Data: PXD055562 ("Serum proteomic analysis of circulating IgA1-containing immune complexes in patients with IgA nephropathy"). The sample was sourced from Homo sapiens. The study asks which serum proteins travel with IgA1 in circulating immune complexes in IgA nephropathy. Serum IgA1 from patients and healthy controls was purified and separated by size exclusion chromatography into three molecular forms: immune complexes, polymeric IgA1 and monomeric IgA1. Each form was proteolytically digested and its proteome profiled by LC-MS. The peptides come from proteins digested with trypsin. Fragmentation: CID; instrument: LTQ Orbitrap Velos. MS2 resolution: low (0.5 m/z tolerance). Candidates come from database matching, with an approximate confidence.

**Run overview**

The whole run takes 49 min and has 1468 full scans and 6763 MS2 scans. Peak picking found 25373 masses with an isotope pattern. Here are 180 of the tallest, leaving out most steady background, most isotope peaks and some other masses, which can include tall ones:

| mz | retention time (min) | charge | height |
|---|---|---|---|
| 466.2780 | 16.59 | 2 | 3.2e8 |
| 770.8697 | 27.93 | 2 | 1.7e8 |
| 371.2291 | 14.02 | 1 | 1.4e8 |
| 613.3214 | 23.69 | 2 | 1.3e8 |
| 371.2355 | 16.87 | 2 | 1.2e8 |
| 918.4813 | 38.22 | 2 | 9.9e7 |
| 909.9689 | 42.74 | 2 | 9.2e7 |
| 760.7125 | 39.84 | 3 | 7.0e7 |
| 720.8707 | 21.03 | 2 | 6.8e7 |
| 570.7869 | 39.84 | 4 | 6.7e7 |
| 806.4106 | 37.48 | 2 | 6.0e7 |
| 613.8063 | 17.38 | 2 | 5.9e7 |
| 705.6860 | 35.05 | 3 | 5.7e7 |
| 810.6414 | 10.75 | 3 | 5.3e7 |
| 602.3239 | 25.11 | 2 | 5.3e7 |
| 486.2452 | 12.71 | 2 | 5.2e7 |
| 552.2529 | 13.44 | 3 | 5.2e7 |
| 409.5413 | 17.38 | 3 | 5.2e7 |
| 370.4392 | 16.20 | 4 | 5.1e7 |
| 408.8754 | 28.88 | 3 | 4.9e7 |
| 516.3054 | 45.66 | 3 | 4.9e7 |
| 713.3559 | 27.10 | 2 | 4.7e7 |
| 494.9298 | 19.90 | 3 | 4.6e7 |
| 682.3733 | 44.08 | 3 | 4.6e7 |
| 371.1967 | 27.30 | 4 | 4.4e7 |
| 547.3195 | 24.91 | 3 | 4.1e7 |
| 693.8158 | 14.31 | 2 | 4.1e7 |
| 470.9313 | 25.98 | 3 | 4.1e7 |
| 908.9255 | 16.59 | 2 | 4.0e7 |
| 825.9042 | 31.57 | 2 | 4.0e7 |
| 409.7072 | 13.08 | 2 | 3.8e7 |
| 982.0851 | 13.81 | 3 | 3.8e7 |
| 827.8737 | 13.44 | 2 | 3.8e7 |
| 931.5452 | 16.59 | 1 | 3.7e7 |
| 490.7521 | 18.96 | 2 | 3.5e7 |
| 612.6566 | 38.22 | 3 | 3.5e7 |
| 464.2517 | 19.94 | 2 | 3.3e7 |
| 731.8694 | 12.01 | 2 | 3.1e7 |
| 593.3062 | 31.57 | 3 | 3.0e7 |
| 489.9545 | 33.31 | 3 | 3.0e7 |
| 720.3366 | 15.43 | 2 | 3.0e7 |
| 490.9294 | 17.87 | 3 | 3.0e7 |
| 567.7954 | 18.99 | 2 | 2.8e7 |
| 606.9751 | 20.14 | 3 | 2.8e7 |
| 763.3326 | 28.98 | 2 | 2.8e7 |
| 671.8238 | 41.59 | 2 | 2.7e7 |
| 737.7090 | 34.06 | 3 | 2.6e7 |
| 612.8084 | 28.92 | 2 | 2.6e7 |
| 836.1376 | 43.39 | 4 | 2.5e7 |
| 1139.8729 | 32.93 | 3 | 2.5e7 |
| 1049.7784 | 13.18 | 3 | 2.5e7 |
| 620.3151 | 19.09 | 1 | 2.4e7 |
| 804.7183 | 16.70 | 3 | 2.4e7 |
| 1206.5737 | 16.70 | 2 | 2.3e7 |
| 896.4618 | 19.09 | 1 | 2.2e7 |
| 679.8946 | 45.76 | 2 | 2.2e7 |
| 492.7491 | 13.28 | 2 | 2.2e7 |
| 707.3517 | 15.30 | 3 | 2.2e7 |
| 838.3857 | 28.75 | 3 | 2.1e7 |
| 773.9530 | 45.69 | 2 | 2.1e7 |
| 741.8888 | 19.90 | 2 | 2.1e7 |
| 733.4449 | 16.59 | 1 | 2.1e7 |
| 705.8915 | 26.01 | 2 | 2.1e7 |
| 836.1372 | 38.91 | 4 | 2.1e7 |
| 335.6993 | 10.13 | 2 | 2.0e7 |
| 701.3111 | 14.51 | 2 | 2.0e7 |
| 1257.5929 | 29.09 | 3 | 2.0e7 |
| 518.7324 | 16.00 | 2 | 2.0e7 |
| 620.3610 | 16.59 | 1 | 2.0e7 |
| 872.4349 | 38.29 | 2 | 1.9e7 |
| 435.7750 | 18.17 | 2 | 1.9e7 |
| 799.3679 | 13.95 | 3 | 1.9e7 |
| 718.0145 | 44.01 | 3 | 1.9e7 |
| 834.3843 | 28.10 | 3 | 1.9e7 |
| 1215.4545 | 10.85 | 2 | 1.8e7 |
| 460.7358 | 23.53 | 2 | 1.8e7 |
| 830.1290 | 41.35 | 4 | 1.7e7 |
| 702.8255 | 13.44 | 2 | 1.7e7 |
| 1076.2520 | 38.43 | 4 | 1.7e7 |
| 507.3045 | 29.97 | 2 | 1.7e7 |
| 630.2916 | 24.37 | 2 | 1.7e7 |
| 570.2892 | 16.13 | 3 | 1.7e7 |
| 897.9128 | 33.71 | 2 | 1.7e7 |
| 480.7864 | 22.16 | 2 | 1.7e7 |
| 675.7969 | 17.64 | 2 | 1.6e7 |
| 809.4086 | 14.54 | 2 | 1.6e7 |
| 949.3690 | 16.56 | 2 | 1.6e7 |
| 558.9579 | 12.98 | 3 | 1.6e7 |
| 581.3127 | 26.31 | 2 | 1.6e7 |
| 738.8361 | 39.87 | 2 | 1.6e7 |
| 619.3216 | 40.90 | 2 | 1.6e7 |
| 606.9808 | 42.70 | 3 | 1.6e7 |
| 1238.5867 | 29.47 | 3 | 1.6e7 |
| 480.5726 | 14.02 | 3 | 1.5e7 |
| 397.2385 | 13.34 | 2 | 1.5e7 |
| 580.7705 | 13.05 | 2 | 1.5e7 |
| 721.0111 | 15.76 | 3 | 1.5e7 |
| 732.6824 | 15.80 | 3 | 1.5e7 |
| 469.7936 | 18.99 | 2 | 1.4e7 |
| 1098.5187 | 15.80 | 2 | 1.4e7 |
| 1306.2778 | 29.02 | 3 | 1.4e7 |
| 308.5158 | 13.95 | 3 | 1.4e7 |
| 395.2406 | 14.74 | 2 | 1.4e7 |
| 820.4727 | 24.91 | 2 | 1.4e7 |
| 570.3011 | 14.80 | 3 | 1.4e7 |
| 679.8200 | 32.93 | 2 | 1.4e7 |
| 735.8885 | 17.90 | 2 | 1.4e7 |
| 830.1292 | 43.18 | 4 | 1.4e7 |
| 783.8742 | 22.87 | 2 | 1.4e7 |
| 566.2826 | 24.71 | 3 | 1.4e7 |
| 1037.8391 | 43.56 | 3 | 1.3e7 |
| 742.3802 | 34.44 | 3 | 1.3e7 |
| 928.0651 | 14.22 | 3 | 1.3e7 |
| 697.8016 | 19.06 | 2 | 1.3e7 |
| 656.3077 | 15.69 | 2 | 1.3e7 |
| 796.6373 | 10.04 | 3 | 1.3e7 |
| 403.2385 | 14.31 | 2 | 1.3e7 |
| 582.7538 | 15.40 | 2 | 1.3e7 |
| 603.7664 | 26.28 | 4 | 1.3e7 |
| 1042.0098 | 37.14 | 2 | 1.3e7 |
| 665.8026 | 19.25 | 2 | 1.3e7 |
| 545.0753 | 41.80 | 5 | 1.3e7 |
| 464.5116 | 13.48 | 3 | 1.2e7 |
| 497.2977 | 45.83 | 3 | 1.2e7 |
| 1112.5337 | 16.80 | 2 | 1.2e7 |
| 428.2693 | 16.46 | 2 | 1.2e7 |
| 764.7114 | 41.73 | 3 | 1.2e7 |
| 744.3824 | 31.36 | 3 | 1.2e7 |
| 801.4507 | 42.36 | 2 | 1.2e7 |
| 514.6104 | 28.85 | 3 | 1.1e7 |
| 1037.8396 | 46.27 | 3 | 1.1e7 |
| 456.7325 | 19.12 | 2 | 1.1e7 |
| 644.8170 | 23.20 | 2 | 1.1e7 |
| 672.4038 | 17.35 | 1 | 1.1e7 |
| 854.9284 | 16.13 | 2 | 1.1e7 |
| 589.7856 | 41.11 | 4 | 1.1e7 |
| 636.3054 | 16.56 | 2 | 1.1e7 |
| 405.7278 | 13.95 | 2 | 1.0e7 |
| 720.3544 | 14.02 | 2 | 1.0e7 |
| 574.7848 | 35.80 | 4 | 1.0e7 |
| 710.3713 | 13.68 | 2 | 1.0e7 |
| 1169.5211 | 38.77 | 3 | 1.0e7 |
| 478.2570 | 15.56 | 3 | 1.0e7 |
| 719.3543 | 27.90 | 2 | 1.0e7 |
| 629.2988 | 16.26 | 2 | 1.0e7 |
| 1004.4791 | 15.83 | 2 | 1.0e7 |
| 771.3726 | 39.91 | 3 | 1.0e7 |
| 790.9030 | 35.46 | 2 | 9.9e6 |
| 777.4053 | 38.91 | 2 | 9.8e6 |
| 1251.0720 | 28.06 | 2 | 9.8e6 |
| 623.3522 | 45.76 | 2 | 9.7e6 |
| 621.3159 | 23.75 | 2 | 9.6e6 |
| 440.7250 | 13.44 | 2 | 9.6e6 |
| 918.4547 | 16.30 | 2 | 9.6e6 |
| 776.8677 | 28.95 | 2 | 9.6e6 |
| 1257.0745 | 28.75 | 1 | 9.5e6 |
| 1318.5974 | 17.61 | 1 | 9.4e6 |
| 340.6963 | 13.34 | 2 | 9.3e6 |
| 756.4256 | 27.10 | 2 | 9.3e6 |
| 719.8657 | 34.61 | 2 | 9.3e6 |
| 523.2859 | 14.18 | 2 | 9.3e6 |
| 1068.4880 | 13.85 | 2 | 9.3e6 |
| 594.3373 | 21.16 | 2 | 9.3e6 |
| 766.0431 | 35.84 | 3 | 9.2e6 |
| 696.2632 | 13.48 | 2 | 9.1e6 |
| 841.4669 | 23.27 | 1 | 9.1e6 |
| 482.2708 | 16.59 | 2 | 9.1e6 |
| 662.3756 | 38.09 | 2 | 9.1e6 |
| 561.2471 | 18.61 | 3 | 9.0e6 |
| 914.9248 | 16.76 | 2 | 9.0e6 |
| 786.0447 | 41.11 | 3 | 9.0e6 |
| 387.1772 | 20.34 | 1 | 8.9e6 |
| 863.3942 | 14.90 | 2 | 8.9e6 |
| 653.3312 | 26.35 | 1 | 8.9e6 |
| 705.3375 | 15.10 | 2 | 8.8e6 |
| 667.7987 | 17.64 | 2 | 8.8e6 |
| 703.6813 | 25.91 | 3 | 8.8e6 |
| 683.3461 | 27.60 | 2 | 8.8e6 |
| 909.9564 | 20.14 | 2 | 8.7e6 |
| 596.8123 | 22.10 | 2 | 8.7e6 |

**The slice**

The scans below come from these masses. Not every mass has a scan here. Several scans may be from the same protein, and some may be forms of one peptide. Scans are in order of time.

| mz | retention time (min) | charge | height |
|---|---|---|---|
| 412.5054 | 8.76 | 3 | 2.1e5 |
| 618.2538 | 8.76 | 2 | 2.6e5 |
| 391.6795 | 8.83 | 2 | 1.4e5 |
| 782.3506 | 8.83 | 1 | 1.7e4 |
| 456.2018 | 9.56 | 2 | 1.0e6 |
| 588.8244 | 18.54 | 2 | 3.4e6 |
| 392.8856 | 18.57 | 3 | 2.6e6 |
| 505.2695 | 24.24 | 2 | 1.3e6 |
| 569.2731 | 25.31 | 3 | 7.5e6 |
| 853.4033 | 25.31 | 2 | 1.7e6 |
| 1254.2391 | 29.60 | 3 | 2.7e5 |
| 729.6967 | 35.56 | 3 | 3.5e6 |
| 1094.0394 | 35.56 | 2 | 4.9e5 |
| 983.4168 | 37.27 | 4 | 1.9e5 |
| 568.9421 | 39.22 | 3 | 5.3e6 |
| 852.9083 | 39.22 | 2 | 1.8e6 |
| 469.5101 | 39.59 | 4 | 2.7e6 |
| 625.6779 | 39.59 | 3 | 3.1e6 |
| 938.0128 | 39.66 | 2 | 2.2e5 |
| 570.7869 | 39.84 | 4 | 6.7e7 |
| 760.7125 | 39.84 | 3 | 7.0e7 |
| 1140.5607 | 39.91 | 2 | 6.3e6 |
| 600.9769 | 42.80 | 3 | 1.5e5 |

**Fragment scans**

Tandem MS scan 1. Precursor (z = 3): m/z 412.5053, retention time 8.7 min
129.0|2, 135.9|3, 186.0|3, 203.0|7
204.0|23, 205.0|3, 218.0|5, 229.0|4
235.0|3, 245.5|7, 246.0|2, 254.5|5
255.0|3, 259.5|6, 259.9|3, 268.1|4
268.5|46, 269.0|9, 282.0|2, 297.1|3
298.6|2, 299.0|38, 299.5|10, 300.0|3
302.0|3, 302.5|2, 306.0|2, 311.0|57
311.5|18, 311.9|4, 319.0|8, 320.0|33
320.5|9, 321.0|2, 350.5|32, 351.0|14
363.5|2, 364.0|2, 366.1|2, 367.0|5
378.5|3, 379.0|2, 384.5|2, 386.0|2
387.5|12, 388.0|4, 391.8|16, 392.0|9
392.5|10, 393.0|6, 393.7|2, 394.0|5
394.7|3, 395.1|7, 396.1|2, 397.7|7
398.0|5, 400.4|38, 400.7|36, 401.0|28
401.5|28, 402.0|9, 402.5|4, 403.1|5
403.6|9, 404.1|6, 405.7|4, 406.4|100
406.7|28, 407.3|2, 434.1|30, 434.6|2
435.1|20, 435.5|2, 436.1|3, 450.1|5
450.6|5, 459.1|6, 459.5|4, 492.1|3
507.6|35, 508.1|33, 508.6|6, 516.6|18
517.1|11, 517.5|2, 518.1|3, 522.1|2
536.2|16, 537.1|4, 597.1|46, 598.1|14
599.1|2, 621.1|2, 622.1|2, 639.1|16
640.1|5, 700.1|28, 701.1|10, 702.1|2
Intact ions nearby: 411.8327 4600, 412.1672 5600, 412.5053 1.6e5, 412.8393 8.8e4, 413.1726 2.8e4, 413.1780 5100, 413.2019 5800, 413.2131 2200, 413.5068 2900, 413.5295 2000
Interpretation: PHEATCYDDGK
Conf.: almost certain, 99%
Protein: Fibronectin (FN1, P02751)
Fragment assignments:
406.4: precursor-H2O+++
311.0: b6-H2O++
268.5: b5++
597.1: y5
299.0: y5++
507.6: b9-H2O++
320.0: b6++
350.5: y6++
434.1: y4
700.1: y6
401.0: y7++
204.0: y2
516.6: b9++
536.2: b5
639.1: b6
598.1: y5 iso1
701.1: y6 iso1
319.0: y3
640.1: b6 iso1
537.1: b5 iso1
235.0: b2
135.9: Y immonium
364.0: b3

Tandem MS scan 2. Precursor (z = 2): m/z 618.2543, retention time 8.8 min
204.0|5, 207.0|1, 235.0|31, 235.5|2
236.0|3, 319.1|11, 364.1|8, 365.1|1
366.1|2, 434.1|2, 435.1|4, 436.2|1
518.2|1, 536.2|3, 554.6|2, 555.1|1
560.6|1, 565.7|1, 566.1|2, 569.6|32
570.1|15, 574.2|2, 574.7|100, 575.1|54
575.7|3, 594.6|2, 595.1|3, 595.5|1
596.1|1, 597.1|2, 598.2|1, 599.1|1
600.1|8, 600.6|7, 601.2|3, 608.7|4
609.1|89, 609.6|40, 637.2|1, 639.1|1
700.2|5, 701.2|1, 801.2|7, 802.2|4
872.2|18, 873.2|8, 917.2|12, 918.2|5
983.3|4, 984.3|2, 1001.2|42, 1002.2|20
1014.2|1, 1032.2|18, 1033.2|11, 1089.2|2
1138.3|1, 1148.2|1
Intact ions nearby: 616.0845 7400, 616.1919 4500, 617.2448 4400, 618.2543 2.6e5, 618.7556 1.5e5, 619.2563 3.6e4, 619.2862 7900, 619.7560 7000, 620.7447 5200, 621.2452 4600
Same neutral mass as scan 1, in a different charge state and at about the same time. The peaks in common include that scan's b2, b3, b5, b6, y2, y3, y4 and y6.
Interpretation: PHEATCYDDGK
Conf.: almost certain, 99%
Protein: Fibronectin (FN1, P02751)
Fragment assignments:
609.1: precursor-H2O++
1001.2: y9
569.6: y10++
235.0: b2
1002.2: y9 iso1
1032.2: b9
872.2: y8
917.2: b8
1033.2: b9 iso1
319.1: y3
364.1: b3
873.2: y8 iso1
801.2: y7
204.0: y2
918.2: b8 iso1
700.2: y6
983.3: y9-H2O
435.1: b4
802.2: b7
536.2: b5
434.1: y4
639.1: b6
365.1: b3 iso1
701.2: y6 iso1
436.2: b4 iso1

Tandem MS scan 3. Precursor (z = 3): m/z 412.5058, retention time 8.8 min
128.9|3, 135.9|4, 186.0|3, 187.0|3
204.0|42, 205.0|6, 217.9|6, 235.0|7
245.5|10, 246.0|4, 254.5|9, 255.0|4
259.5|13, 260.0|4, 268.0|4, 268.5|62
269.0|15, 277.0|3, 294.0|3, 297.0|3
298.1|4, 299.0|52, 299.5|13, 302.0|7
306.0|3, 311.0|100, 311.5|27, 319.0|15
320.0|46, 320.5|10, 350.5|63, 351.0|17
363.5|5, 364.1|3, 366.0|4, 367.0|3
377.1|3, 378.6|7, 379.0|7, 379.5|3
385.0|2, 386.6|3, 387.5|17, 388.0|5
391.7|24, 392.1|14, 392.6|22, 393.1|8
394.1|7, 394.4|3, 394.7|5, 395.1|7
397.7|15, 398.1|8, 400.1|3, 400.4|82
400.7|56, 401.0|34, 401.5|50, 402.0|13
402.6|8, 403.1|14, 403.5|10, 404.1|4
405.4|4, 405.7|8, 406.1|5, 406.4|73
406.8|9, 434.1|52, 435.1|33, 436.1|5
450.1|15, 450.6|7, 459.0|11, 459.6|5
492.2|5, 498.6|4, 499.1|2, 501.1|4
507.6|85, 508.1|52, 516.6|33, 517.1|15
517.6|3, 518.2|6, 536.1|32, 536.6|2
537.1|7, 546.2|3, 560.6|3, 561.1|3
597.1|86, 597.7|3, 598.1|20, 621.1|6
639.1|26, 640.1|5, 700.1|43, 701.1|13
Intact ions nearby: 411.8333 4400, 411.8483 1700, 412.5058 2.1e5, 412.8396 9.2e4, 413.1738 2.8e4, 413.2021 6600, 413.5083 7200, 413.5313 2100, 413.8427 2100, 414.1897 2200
The same precursor as scan 1 and at about the same time. The peaks in common include scan 1's y2, y3, y4, y5, y5++, y6, y6++ and y7++.
Interpretation: PHEATCYDDGK
Conf.: almost certain, 99%
Protein: Fibronectin (FN1, P02751)
Fragment assignments:
597.1: y5
406.4: precursor-H2O+++
350.5: y6++
268.5: b5++
299.0: y5++
434.1: y4
320.0: b6++
700.1: y6
204.0: y2
401.0: y7++
516.6: b9++
536.1: b5
639.1: b6
319.0: y3
450.1: b8-H2O++
701.1: y6 iso1
259.5: b5-H2O++
459.0: b8++
235.0: b2
640.1: b6 iso1
135.9: Y immonium
364.1: b3

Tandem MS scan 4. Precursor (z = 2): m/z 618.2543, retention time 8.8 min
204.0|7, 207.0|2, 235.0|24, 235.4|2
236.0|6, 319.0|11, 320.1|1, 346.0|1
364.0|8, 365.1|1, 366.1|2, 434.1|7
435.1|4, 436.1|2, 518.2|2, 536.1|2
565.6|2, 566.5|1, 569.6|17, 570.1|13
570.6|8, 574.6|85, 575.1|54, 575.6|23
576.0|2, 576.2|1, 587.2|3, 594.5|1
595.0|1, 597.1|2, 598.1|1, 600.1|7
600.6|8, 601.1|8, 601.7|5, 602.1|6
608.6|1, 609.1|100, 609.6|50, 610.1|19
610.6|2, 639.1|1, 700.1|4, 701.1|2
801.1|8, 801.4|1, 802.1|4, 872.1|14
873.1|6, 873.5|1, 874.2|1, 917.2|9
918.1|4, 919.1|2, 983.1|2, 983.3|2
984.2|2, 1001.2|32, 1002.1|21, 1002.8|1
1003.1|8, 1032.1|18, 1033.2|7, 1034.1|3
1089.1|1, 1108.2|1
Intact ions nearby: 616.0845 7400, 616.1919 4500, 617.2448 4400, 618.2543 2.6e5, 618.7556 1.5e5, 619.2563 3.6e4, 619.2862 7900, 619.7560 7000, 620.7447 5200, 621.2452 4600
The same precursor as scan 2 and at about the same time. Shared peaks include that scan's y2, y3, y4, y6, y7, y8, y9 and y10++.
Interpretation: PHEATCYDDGK
Conf.: almost certain, 99%
Protein: Fibronectin (FN1, P02751)
Fragment assignments:
609.1: precursor-H2O++
1001.2: y9
235.0: b2
1002.1: y9 iso1
1032.1: b9
569.6: y10++
872.1: y8
319.0: y3
917.2: b8
801.1: y7
364.0: b3
204.0: y2
434.1: y4
1033.2: b9 iso1
873.1: y8 iso1
435.1: b4
918.1: b8 iso1
700.1: y6
983.1: y9-H2O
597.1: y5
701.1: y6 iso1
536.1: b5
639.1: b6
365.1: b3 iso1

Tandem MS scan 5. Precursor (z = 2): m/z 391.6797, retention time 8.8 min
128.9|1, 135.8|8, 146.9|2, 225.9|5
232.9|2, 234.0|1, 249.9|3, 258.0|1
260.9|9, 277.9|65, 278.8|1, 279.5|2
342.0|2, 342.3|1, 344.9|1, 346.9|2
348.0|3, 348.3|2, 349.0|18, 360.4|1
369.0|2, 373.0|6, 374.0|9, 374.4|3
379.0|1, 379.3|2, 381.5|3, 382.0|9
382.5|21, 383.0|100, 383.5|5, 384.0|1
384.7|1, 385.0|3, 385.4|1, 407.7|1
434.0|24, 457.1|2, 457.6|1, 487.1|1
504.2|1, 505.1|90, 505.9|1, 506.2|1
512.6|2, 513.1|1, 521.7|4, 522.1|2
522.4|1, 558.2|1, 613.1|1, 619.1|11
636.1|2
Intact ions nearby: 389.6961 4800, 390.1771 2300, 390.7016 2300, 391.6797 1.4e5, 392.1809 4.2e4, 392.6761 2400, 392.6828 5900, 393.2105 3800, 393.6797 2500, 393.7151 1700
Interpretation: YNAPCSK
Conf.: highly likely, 95%
Protein: Alpha-2-macroglobulin (A2M, P01023)
Fragment assignments:
383.0: precursor-H2O++
505.1: y5
277.9: b2
434.0: y4
349.0: b3
619.1: y6 or b6-NH3
260.9: b2-NH3
249.9: a2

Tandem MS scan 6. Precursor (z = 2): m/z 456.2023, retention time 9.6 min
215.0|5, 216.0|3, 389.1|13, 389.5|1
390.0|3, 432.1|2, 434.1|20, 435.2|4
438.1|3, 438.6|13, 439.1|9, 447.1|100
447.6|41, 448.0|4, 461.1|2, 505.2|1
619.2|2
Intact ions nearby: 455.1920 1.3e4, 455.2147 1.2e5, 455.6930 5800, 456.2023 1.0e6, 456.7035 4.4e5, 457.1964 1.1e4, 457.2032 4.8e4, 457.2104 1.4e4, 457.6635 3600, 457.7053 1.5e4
Interpretation: EYNAPCSK
Conf.: more likely than not, 80%
Protein: Alpha-2-macroglobulin (A2M, P01023), if the peptide is right
Fragment assignments:
447.1: precursor-H2O++
434.1: y4
389.1: b3-H2O
435.2: y4 iso1
461.1: b4-NH3

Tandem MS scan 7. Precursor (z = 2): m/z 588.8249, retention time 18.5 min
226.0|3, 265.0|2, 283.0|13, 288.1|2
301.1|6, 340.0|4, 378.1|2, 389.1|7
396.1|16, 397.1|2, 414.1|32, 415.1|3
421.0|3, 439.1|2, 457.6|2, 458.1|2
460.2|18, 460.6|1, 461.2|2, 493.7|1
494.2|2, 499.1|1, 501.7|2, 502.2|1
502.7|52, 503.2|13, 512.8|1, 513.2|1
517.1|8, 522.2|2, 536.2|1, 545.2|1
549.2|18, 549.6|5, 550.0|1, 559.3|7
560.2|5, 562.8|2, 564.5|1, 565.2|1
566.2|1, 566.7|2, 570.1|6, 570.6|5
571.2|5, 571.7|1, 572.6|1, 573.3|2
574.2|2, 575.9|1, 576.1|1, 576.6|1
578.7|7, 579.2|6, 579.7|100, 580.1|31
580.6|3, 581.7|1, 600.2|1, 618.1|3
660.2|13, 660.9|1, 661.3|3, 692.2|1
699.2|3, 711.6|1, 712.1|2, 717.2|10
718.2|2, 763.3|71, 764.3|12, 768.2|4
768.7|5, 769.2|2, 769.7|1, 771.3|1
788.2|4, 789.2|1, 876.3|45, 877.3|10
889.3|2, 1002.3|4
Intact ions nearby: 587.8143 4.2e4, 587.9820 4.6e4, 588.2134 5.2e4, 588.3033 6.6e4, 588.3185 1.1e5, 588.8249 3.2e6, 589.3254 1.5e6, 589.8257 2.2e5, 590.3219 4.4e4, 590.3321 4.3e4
Interpretation: GDKLCTVATLR
Conf.: almost certain, 99%
Protein: Albumin (ALB, P02768)
Fragment assignments:
579.7: precursor-H2O++
763.3: y7
502.7: y9++
876.3: y8
414.1: b4
460.2: y4
396.1: b4-H2O
660.2: y6
283.0: b3-H2O
764.3: y7 iso1
717.2: b7
877.3: y8 iso1
517.1: b5
559.3: y5
389.1: y3
301.1: b3
788.2: b8
1002.3: b10
699.2: b7-H2O
618.1: b6
415.1: b4 iso1
288.1: y2
889.3: b9
718.2: b7 iso1
789.2: b8 iso1

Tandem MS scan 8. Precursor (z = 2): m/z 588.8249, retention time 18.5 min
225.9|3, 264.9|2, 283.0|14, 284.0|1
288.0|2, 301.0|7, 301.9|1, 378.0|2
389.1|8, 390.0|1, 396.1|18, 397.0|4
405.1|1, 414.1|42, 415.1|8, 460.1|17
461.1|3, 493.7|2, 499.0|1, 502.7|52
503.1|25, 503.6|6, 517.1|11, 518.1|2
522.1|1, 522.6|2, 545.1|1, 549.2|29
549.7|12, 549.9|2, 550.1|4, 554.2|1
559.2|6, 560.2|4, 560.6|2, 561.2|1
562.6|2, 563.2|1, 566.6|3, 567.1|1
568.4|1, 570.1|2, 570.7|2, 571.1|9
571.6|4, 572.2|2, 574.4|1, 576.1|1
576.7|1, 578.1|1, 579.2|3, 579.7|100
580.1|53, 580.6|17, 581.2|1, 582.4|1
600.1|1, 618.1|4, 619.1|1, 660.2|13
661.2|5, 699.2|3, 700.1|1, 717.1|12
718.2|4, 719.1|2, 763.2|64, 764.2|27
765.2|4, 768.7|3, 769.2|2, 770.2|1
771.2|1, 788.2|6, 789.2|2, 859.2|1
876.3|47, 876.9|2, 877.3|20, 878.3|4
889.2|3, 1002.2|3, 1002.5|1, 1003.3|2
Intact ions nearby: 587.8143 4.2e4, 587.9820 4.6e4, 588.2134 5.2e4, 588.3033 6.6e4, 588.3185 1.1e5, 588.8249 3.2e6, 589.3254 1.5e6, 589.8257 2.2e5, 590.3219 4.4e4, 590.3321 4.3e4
The same precursor as scan 7 and at about the same time. The peaks in common include scan 7's y2, y3, y4, y5, y6, y7, y8 and y9++.
Interpretation: GDKLCTVATLR
Conf.: almost certain, 99%
Protein: Albumin (ALB, P02768)
Fragment assignments:
579.7: precursor-H2O++
763.2: y7
502.7: y9++
876.3: y8
414.1: b4
764.2: y7 iso1
396.1: b4-H2O
460.1: y4
283.0: b3-H2O
660.2: y6
717.1: b7
517.1: b5
389.1: y3
415.1: b4 iso1
301.0: b3
559.2: y5
788.2: b8
661.2: y6 iso1
618.1: b6
718.2: b7 iso1
699.2: b7-H2O
461.1: y4 iso1
889.2: b9
1002.2: b10
288.0: y2
789.2: b8 iso1
518.1: b5 iso1
390.0: y3 iso1
619.1: b6 iso1

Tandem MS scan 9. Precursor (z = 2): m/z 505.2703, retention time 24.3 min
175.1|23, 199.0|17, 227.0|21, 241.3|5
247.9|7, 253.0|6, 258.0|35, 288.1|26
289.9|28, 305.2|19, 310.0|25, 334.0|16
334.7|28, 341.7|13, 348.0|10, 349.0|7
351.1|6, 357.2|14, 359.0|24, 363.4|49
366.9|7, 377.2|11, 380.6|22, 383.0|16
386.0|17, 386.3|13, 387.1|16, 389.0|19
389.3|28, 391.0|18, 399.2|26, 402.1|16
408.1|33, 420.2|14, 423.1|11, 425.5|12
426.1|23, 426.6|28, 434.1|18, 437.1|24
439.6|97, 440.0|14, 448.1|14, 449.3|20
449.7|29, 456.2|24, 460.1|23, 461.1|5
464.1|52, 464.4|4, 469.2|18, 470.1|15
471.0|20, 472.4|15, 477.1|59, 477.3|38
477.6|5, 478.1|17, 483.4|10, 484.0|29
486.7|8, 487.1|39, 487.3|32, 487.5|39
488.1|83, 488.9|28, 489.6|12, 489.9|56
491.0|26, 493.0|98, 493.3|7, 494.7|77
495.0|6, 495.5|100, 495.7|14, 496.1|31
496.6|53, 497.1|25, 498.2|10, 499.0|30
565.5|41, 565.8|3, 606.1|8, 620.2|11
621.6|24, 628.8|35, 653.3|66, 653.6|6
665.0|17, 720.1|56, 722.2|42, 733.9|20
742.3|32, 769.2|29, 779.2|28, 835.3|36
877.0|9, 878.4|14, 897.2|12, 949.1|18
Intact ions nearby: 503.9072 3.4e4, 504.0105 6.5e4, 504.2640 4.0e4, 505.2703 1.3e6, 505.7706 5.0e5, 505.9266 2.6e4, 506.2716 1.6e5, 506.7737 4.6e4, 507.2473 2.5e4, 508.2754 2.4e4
Interpretation: unknown

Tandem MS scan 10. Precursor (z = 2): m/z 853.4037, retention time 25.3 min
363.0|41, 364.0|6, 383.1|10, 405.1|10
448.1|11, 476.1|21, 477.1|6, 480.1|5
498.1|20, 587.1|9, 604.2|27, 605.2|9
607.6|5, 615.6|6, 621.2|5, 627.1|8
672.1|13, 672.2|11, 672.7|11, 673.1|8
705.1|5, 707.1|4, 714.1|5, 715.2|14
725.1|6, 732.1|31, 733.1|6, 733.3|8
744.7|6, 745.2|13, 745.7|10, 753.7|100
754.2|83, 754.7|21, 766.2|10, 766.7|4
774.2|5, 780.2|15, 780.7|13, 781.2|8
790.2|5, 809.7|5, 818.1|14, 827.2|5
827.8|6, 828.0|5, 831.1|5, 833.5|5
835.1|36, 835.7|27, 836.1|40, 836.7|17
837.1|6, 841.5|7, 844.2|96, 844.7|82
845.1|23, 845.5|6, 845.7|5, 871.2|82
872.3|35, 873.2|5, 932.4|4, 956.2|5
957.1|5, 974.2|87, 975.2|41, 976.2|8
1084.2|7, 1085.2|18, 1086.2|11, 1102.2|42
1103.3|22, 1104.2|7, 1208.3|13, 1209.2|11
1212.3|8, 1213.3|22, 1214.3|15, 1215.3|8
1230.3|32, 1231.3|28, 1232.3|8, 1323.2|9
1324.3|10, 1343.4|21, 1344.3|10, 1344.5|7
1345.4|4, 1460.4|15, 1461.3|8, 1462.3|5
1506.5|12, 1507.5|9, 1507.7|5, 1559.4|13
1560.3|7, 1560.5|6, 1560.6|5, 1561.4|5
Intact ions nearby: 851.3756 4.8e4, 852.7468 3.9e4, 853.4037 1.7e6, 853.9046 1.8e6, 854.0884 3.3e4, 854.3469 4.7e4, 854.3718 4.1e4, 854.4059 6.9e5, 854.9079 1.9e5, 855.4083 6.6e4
Interpretation: AQYLQQCPFEDHVK
Conf.: almost certain, 99%
Protein: Albumin (ALB, P02768)
Fragment assignments:
753.7: y12++
844.2: precursor-H2O++
974.2: y8
871.2: y7
1102.2: y9
363.0: b3
975.2: y8 iso1
835.1: b7
872.3: y7 iso1
1230.3: y10
732.1: b6
1231.3: y10 iso1
604.2: b5
1103.3: y9 iso1
1343.4: y11
476.1: b4
498.1: y4
780.2: b13++
1460.4: b12
715.2: b6-NH3
818.1: b7-NH3
1208.3: b10
672.1: y11++
1559.4: b13
1506.5: y12
448.1: a4
1209.2: b10 iso1
383.1: y3
1344.3: y11 iso1
605.2: b5 iso1
1323.2: b11
1507.5: y12 iso1
587.1: b5-NH3
627.1: y5
1212.3: y10-H2O
1461.3: b12 iso1
1560.3: b13 iso1
1084.2: y9-H2O
733.1: b6 iso1
477.1: b4 iso1
615.6: y10++
364.0: b3 iso1
714.1: b6-H2O
956.2: y8-H2O
480.1: y4-H2O
774.2: y6

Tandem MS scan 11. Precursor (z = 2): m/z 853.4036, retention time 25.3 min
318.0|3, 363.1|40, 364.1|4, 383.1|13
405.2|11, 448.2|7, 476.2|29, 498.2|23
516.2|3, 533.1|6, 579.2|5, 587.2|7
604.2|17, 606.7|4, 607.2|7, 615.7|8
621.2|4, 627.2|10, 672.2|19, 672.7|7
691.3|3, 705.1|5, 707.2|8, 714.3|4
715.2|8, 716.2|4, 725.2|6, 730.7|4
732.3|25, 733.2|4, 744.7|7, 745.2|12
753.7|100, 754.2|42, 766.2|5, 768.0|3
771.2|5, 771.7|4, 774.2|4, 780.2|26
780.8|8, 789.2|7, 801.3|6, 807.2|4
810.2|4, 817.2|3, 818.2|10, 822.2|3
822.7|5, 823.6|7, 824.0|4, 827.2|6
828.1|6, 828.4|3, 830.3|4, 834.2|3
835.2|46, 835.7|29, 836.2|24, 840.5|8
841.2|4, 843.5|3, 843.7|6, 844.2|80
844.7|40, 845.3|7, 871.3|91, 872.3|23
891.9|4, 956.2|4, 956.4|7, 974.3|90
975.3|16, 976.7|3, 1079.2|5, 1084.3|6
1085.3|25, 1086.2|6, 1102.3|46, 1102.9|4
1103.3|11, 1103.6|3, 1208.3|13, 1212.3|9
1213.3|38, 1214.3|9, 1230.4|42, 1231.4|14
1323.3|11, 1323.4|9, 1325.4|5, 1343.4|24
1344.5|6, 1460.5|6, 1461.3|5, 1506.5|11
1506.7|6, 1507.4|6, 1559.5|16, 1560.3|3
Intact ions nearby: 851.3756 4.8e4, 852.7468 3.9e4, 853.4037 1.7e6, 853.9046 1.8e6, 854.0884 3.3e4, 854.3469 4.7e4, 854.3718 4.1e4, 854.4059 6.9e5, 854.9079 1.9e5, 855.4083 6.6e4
Same precursor as scan 10 and at about the same time. Shared peaks include scan 10's y8, y9, y10, y10++, y11, y11++, y12 and y12++.
Interpretation: AQYLQQCPFEDHVK
Conf.: almost certain, 99%
Protein: Albumin (ALB, P02768)
Fragment assignments:
753.7: y12++
871.3: y7
974.3: y8
844.2: precursor-H2O++
835.2: b7
1102.3: y9
1230.4: y10
363.1: b3
476.2: b4
780.2: b13++
732.3: b6
1085.3: y9-NH3
1343.4: y11
498.2: y4
872.3: y7 iso1
672.2: y11++
604.2: b5
975.3: y8 iso1
1559.5: b13
1231.4: y10 iso1
1208.3: b10
383.1: y3
1506.5: y12
818.2: b7-NH3
627.2: y5
1323.4: b11
715.2: b6-NH3
615.7: y10++
587.2: b5-NH3
956.4: y8-H2O
448.2: a4
1344.5: y11 iso1
1460.5: b12
1086.2: y9-NH3 iso1
1084.3: y9-H2O
1079.2: b9
1325.4: y11-H2O
733.2: b6 iso1
774.2: y6
714.3: b6-H2O
364.1: b3 iso1
716.2: b6-NH3 iso1
1560.3: b13 iso1
817.2: b7-H2O

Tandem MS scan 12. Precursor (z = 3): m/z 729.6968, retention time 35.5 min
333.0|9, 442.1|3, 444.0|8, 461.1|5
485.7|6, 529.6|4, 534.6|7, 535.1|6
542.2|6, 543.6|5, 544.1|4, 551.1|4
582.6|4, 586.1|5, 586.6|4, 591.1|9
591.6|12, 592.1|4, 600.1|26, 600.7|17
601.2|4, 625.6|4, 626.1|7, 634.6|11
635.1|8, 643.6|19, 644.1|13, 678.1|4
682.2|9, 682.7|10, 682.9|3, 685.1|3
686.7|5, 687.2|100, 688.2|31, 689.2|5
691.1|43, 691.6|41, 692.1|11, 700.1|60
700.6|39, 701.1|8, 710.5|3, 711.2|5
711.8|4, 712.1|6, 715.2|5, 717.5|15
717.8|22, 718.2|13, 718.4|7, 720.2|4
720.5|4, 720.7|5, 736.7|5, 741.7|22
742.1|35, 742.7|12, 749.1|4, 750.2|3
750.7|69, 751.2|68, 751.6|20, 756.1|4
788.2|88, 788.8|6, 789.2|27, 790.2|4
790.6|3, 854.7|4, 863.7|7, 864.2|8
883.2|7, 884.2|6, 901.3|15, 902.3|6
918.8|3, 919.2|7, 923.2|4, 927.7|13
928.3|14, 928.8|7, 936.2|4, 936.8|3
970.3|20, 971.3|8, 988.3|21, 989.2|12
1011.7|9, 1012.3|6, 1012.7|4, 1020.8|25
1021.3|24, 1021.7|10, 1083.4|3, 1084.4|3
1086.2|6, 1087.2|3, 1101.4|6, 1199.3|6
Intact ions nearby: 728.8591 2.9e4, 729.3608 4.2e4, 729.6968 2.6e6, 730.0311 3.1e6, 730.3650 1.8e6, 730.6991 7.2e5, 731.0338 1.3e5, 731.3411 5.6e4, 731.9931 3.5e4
Interpretation: SNNKYAASSYLSLTPEQWK
Conf.: almost certain, 99%
Protein: Immunoglobulin lambda constant 3 (IGLC3, P0DOY3) (or a close relative)
Fragment assignments:
687.2: y5
788.2: y6
750.7: b14++
700.1: b13++
691.1: b13-H2O++
688.2: y5 iso1
600.1: b11++
1020.8: b18++
741.7: b14-H2O++
988.3: y8
970.3: y8-H2O
643.6: b12++
901.3: y7
989.2: y8 iso1
333.0: y2
591.1: b11-H2O++
1199.3: b11
1101.4: y9
902.3: y7 iso1
461.1: y3
749.1: b7
678.1: b6
923.2: b9

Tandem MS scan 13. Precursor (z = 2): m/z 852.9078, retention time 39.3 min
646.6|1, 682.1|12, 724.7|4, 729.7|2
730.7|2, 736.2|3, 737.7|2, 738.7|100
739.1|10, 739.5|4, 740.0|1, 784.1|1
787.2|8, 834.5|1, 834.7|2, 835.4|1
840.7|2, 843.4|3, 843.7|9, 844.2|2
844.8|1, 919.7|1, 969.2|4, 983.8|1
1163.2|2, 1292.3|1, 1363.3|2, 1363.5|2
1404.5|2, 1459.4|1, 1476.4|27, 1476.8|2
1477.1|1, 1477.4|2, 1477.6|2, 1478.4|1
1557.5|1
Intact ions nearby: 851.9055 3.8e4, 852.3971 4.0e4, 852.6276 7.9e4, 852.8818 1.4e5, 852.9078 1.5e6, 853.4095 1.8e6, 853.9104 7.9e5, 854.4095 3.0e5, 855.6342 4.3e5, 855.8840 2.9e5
Interpretation: KGDTFSCMVGHEALPL
Conf.: almost certain, 99%
Protein: Immunoglobulin heavy constant alpha 1 (IGHA1, P01876)
Fragment assignments:
738.7: b14++
1476.4: b14
682.1: b13++
739.1: b7
843.7: precursor-H2O++
787.2: b15++
969.2: b9
736.2: y7
729.7: b14-H2O++
1163.2: b11
1404.5: y13

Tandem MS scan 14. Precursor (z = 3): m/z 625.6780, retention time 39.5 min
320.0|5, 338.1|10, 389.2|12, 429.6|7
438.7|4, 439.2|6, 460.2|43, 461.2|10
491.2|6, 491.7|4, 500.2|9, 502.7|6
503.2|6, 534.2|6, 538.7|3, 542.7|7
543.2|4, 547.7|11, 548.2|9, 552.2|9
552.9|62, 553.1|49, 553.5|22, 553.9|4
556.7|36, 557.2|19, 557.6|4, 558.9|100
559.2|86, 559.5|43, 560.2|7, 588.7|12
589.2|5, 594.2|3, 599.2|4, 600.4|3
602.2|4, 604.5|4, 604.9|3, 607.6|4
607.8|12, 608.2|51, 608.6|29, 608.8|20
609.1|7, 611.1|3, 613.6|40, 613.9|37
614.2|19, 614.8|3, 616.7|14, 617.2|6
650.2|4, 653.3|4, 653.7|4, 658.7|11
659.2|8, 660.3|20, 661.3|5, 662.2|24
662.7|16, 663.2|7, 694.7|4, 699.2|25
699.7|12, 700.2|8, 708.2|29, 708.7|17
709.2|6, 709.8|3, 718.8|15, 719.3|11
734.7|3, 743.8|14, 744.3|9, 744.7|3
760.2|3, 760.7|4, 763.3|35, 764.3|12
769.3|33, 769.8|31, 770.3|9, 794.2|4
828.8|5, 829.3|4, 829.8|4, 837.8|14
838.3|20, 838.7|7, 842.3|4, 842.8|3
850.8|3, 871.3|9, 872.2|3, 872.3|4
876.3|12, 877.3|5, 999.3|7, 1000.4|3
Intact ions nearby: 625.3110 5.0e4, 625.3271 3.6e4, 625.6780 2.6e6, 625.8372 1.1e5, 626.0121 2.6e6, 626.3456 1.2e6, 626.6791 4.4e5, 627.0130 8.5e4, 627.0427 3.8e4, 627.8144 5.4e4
Relative to scan 7, the neutral mass is about 698.38 Da heavier. Recurring here: that scan's y3, y4, y5, y6, y7, y8 and y9++. Moved by the same mass: that scan's b3 to 999.3 (b9 here).
Interpretation: SLHTLFGDKLCTVATLR
Conf.: almost certain, 99%
Protein: Albumin (ALB, P02768)
Fragment assignments:
558.9: y15+++
559.2: y5
608.2: b11++
460.2: y4
556.7: b10++
763.3: y7
769.3: y14++
708.2: b13++
699.2: b6 or b13-H2O++
662.2: y12++
660.3: y6
718.8: y13++
743.8: b14++
837.8: y15++
389.2: y3
876.3: y8
588.7: y11++
764.3: y7 iso1
547.7: b10-H2O++
658.7: b12++
461.2: y4 iso1
338.1: b3
500.2: b9++
871.3: b8
552.2: b5
999.3: b9
534.2: b5-H2O
502.7: y9++
439.2: b4
661.3: y6 iso1
877.3: y8 iso1
320.0: b3-H2O
438.7: y8++
872.2: b8 iso1
850.8: b16++
1000.4: b9 iso1

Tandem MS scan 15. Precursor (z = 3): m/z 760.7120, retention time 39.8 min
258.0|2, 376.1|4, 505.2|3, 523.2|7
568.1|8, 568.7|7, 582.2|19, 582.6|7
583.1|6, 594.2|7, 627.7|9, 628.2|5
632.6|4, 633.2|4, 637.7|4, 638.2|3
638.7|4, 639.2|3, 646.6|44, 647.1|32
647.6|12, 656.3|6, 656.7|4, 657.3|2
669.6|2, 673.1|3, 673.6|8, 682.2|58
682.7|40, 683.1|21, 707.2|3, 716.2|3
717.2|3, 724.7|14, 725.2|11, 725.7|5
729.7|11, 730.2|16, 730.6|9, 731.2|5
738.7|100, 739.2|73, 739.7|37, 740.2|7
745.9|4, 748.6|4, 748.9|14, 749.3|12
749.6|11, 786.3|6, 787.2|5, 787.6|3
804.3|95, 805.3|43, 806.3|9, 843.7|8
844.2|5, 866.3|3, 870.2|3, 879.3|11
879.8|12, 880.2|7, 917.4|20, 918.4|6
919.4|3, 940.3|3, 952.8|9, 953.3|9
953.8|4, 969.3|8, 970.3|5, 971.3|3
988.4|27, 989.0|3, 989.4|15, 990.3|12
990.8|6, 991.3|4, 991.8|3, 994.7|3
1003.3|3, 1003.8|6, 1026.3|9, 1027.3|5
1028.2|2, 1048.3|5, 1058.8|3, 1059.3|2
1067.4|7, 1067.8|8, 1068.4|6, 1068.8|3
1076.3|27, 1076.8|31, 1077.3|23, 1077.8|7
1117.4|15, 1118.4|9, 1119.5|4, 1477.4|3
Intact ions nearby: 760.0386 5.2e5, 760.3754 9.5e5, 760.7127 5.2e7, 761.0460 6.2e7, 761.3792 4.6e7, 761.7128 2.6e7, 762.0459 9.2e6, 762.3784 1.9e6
Compared with scan 13, this peptide measures about 575.31 Da heavier. The peaks in common include scan 13's b7, b9, b13++ and b14++.
Interpretation: KGDTFSCMVGHEALPLAFTQK
Conf.: almost certain, 99%
Protein: Immunoglobulin heavy constant alpha 1 (IGHA1, P01876)
Fragment assignments:
738.7: b14++
804.3: y7
739.2: b7
682.2: b13++
646.6: b12++
805.3: y7 iso1
1076.8: y20++
988.4: y9
917.4: y8
582.2: b11++
1117.4: y10
879.8: b17++
729.7: b14-H2O++
952.8: b18++
1118.4: y10 iso1
627.7: y11++
1026.3: b10
843.7: b16++
969.3: b9
594.2: y5
523.2: y4
656.3: y12++
918.4: y8 iso1
786.3: y7-H2O
1027.3: b10 iso1
970.3: b9 iso1
376.1: y3
1003.3: b19++
866.3: y16++
707.2: y6
870.2: b8
258.0: y2-NH3

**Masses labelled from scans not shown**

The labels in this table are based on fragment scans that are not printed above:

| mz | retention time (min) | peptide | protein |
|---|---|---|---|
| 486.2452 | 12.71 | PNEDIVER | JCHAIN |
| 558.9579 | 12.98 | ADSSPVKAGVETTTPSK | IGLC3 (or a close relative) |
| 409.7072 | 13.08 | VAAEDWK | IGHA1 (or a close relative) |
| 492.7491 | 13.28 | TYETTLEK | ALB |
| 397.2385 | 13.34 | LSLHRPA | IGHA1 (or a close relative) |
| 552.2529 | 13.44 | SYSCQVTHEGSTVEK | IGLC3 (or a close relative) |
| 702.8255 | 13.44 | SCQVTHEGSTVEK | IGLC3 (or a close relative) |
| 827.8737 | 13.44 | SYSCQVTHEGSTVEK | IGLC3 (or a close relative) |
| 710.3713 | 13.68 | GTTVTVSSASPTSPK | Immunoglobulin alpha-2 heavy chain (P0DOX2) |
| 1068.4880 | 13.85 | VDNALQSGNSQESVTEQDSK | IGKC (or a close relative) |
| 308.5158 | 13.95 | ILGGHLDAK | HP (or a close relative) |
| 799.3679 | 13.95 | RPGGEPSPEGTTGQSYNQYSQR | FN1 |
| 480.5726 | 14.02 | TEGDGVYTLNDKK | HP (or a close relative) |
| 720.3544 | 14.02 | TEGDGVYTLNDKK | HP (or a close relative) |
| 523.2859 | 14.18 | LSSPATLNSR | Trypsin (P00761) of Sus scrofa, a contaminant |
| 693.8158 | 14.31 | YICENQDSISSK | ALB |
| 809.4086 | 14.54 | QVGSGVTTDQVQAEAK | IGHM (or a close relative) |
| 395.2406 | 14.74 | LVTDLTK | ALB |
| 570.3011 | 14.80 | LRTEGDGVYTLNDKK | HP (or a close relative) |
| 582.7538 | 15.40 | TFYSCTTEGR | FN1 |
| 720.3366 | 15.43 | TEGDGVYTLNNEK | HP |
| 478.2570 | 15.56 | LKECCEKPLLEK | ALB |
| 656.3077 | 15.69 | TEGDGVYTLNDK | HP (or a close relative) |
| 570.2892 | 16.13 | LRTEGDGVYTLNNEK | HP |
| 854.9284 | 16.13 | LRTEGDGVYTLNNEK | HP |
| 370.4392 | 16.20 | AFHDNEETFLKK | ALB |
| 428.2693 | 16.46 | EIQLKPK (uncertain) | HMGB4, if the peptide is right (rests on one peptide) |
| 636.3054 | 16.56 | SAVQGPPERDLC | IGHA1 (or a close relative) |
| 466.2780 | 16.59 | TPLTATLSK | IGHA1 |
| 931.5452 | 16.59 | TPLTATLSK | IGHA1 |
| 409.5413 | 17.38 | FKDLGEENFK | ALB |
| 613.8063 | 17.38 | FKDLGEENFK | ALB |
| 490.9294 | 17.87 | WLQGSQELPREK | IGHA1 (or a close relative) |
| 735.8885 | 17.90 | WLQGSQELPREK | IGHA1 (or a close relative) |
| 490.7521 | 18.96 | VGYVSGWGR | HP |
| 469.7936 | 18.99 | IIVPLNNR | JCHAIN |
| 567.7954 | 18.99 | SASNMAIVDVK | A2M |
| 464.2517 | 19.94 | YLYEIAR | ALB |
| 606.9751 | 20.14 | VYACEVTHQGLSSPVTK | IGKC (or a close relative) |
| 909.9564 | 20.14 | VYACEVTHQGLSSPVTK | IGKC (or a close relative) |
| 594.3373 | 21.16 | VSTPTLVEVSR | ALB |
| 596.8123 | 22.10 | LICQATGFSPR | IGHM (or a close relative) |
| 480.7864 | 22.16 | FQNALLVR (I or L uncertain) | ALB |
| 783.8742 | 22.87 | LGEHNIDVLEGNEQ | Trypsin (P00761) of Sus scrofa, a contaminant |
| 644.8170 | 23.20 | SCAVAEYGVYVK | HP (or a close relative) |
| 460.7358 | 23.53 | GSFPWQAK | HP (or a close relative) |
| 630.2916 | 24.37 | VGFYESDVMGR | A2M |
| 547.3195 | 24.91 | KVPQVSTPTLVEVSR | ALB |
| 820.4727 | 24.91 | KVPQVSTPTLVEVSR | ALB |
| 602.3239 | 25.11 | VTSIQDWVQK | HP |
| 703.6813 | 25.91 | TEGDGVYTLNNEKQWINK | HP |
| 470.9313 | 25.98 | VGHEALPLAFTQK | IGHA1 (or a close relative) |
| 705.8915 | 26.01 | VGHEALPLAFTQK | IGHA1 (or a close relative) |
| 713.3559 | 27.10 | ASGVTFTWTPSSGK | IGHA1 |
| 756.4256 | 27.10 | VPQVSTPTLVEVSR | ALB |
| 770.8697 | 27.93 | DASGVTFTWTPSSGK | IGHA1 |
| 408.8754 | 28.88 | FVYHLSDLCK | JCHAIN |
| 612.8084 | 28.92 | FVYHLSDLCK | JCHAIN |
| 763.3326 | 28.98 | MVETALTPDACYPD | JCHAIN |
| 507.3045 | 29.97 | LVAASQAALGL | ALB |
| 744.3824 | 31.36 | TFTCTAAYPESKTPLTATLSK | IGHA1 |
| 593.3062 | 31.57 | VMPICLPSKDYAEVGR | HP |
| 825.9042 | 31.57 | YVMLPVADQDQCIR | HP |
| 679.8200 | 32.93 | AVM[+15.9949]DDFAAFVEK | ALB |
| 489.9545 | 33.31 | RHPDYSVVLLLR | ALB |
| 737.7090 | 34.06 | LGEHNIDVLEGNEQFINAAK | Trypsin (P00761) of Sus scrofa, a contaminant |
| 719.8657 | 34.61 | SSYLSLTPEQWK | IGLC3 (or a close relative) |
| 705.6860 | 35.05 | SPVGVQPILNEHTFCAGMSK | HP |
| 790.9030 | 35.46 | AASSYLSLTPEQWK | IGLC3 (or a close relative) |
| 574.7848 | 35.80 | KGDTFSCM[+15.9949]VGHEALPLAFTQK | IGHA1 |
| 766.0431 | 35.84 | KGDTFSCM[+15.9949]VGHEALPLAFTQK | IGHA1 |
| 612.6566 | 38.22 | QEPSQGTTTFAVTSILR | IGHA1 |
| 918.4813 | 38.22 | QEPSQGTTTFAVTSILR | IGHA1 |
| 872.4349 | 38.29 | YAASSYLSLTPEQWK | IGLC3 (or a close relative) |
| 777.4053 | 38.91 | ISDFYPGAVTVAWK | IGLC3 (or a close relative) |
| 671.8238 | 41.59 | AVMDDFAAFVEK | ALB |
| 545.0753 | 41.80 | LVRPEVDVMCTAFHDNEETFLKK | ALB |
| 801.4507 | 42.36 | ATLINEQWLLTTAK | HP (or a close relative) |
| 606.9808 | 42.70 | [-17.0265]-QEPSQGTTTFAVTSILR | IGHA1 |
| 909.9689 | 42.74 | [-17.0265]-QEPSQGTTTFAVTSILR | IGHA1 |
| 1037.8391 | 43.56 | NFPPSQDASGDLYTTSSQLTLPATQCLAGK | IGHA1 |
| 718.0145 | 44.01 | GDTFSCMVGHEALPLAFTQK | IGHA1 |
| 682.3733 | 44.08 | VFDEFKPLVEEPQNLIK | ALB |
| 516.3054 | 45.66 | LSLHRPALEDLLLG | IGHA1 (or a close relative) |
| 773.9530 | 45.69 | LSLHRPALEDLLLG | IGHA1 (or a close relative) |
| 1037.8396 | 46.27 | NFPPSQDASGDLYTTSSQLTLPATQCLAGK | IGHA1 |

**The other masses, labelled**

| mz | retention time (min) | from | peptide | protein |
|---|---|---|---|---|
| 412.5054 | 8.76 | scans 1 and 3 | PHEATCYDDGK | FN1 |
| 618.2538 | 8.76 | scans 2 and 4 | PHEATCYDDGK | FN1 |
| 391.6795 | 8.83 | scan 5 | YNAPCSK | A2M |
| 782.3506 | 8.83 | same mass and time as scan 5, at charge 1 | YNAPCSK | A2M |
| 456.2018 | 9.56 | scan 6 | EYNAPCSK (uncertain) | A2M, if the peptide is right |
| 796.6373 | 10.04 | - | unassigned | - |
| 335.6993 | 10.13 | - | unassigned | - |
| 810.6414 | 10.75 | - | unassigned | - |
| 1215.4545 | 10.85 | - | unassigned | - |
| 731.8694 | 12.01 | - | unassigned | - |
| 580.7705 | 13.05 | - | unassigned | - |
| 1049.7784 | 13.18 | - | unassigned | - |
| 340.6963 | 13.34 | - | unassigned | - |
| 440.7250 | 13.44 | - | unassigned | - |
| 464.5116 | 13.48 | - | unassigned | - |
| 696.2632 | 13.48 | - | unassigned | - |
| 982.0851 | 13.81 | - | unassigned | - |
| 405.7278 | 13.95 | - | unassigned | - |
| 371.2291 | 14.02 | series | likely an ethoxylated polymer, one of a series with steps of C2H4O | - |
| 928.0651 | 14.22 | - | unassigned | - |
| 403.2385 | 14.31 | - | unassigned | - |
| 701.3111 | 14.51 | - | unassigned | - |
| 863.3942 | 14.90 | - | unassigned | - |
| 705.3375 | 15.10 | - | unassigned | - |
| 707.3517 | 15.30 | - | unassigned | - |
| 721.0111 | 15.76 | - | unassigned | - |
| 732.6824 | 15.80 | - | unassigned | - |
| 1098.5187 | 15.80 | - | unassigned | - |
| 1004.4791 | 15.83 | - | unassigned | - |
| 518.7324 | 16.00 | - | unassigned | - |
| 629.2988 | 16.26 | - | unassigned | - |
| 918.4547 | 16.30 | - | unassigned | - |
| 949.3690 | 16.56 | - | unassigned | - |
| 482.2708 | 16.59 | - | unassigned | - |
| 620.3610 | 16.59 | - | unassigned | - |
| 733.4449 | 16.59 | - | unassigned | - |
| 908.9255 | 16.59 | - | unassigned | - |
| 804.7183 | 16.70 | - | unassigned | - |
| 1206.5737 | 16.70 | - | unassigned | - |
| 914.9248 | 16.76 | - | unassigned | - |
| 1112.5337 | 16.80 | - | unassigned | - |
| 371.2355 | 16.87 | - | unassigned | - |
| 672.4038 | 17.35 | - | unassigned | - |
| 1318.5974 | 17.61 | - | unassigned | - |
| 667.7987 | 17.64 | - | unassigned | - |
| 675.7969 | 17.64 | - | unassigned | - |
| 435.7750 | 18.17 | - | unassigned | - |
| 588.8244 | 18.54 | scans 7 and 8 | GDKLCTVATLR | ALB |
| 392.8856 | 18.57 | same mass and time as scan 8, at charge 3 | GDKLCTVATLR | ALB |
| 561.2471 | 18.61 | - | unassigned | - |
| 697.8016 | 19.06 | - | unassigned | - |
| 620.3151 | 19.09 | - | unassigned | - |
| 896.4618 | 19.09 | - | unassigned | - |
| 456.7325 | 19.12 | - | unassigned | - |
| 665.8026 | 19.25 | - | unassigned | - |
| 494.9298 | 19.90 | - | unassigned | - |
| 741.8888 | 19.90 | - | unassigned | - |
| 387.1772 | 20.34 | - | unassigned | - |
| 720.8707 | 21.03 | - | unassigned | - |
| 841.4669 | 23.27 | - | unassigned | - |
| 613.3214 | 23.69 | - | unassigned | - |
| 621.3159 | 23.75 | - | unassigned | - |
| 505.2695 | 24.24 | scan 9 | unassigned | - |
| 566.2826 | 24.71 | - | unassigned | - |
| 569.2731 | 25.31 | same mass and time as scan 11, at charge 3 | AQYLQQCPFEDHVK | ALB |
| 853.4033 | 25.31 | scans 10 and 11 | AQYLQQCPFEDHVK | ALB |
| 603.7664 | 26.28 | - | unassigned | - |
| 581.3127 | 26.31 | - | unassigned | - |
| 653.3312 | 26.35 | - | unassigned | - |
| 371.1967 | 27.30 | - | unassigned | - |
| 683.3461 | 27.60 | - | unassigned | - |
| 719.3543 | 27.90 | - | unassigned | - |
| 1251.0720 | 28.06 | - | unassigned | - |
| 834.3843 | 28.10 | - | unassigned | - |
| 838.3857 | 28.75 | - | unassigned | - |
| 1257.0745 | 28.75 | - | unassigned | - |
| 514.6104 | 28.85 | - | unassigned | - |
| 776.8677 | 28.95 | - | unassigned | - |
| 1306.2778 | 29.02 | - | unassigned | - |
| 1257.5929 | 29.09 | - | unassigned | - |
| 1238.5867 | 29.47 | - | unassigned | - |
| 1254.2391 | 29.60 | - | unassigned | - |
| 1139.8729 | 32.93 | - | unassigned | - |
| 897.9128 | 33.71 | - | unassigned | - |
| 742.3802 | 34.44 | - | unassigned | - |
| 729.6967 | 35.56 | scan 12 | SNNKYAASSYLSLTPEQWK | IGLC3 (or a close relative) |
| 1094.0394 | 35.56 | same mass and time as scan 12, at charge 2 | SNNKYAASSYLSLTPEQWK | IGLC3 (or a close relative) |
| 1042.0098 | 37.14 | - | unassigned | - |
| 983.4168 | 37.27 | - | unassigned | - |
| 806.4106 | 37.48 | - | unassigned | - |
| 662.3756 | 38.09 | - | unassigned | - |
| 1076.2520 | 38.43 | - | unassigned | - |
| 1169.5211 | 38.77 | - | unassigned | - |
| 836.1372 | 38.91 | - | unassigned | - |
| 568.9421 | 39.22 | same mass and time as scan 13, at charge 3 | KGDTFSCMVGHEALPL | IGHA1 |
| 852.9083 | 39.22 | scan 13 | KGDTFSCMVGHEALPL | IGHA1 |
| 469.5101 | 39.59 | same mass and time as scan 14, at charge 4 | SLHTLFGDKLCTVATLR | ALB |
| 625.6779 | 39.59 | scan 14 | SLHTLFGDKLCTVATLR | ALB |
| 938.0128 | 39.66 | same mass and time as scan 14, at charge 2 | SLHTLFGDKLCTVATLR | ALB |
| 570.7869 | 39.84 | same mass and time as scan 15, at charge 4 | KGDTFSCMVGHEALPLAFTQK | IGHA1 |
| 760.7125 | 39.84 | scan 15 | KGDTFSCMVGHEALPLAFTQK | IGHA1 |
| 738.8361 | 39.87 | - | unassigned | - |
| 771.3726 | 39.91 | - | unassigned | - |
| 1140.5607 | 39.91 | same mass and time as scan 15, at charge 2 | KGDTFSCMVGHEALPLAFTQK | IGHA1 |
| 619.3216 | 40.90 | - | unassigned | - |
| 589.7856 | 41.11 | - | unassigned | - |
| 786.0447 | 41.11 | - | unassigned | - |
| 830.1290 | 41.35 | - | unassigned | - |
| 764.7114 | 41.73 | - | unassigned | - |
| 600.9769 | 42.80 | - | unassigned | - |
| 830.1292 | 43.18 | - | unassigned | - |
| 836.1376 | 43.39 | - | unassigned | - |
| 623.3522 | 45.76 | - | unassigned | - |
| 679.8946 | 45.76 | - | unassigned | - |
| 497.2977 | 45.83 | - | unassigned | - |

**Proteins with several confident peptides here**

- Scans 7, 8, 10, 11 and 14: 3 peptides of Albumin (ALB, P02768). These scans cover residues 52-65 and 89-105 of its 609 residues.
- Scans 13 and 15: 2 peptides of Immunoglobulin heavy constant alpha 1 (IGHA1, P01876). These scans cover residues 307-327 of its 398 residues.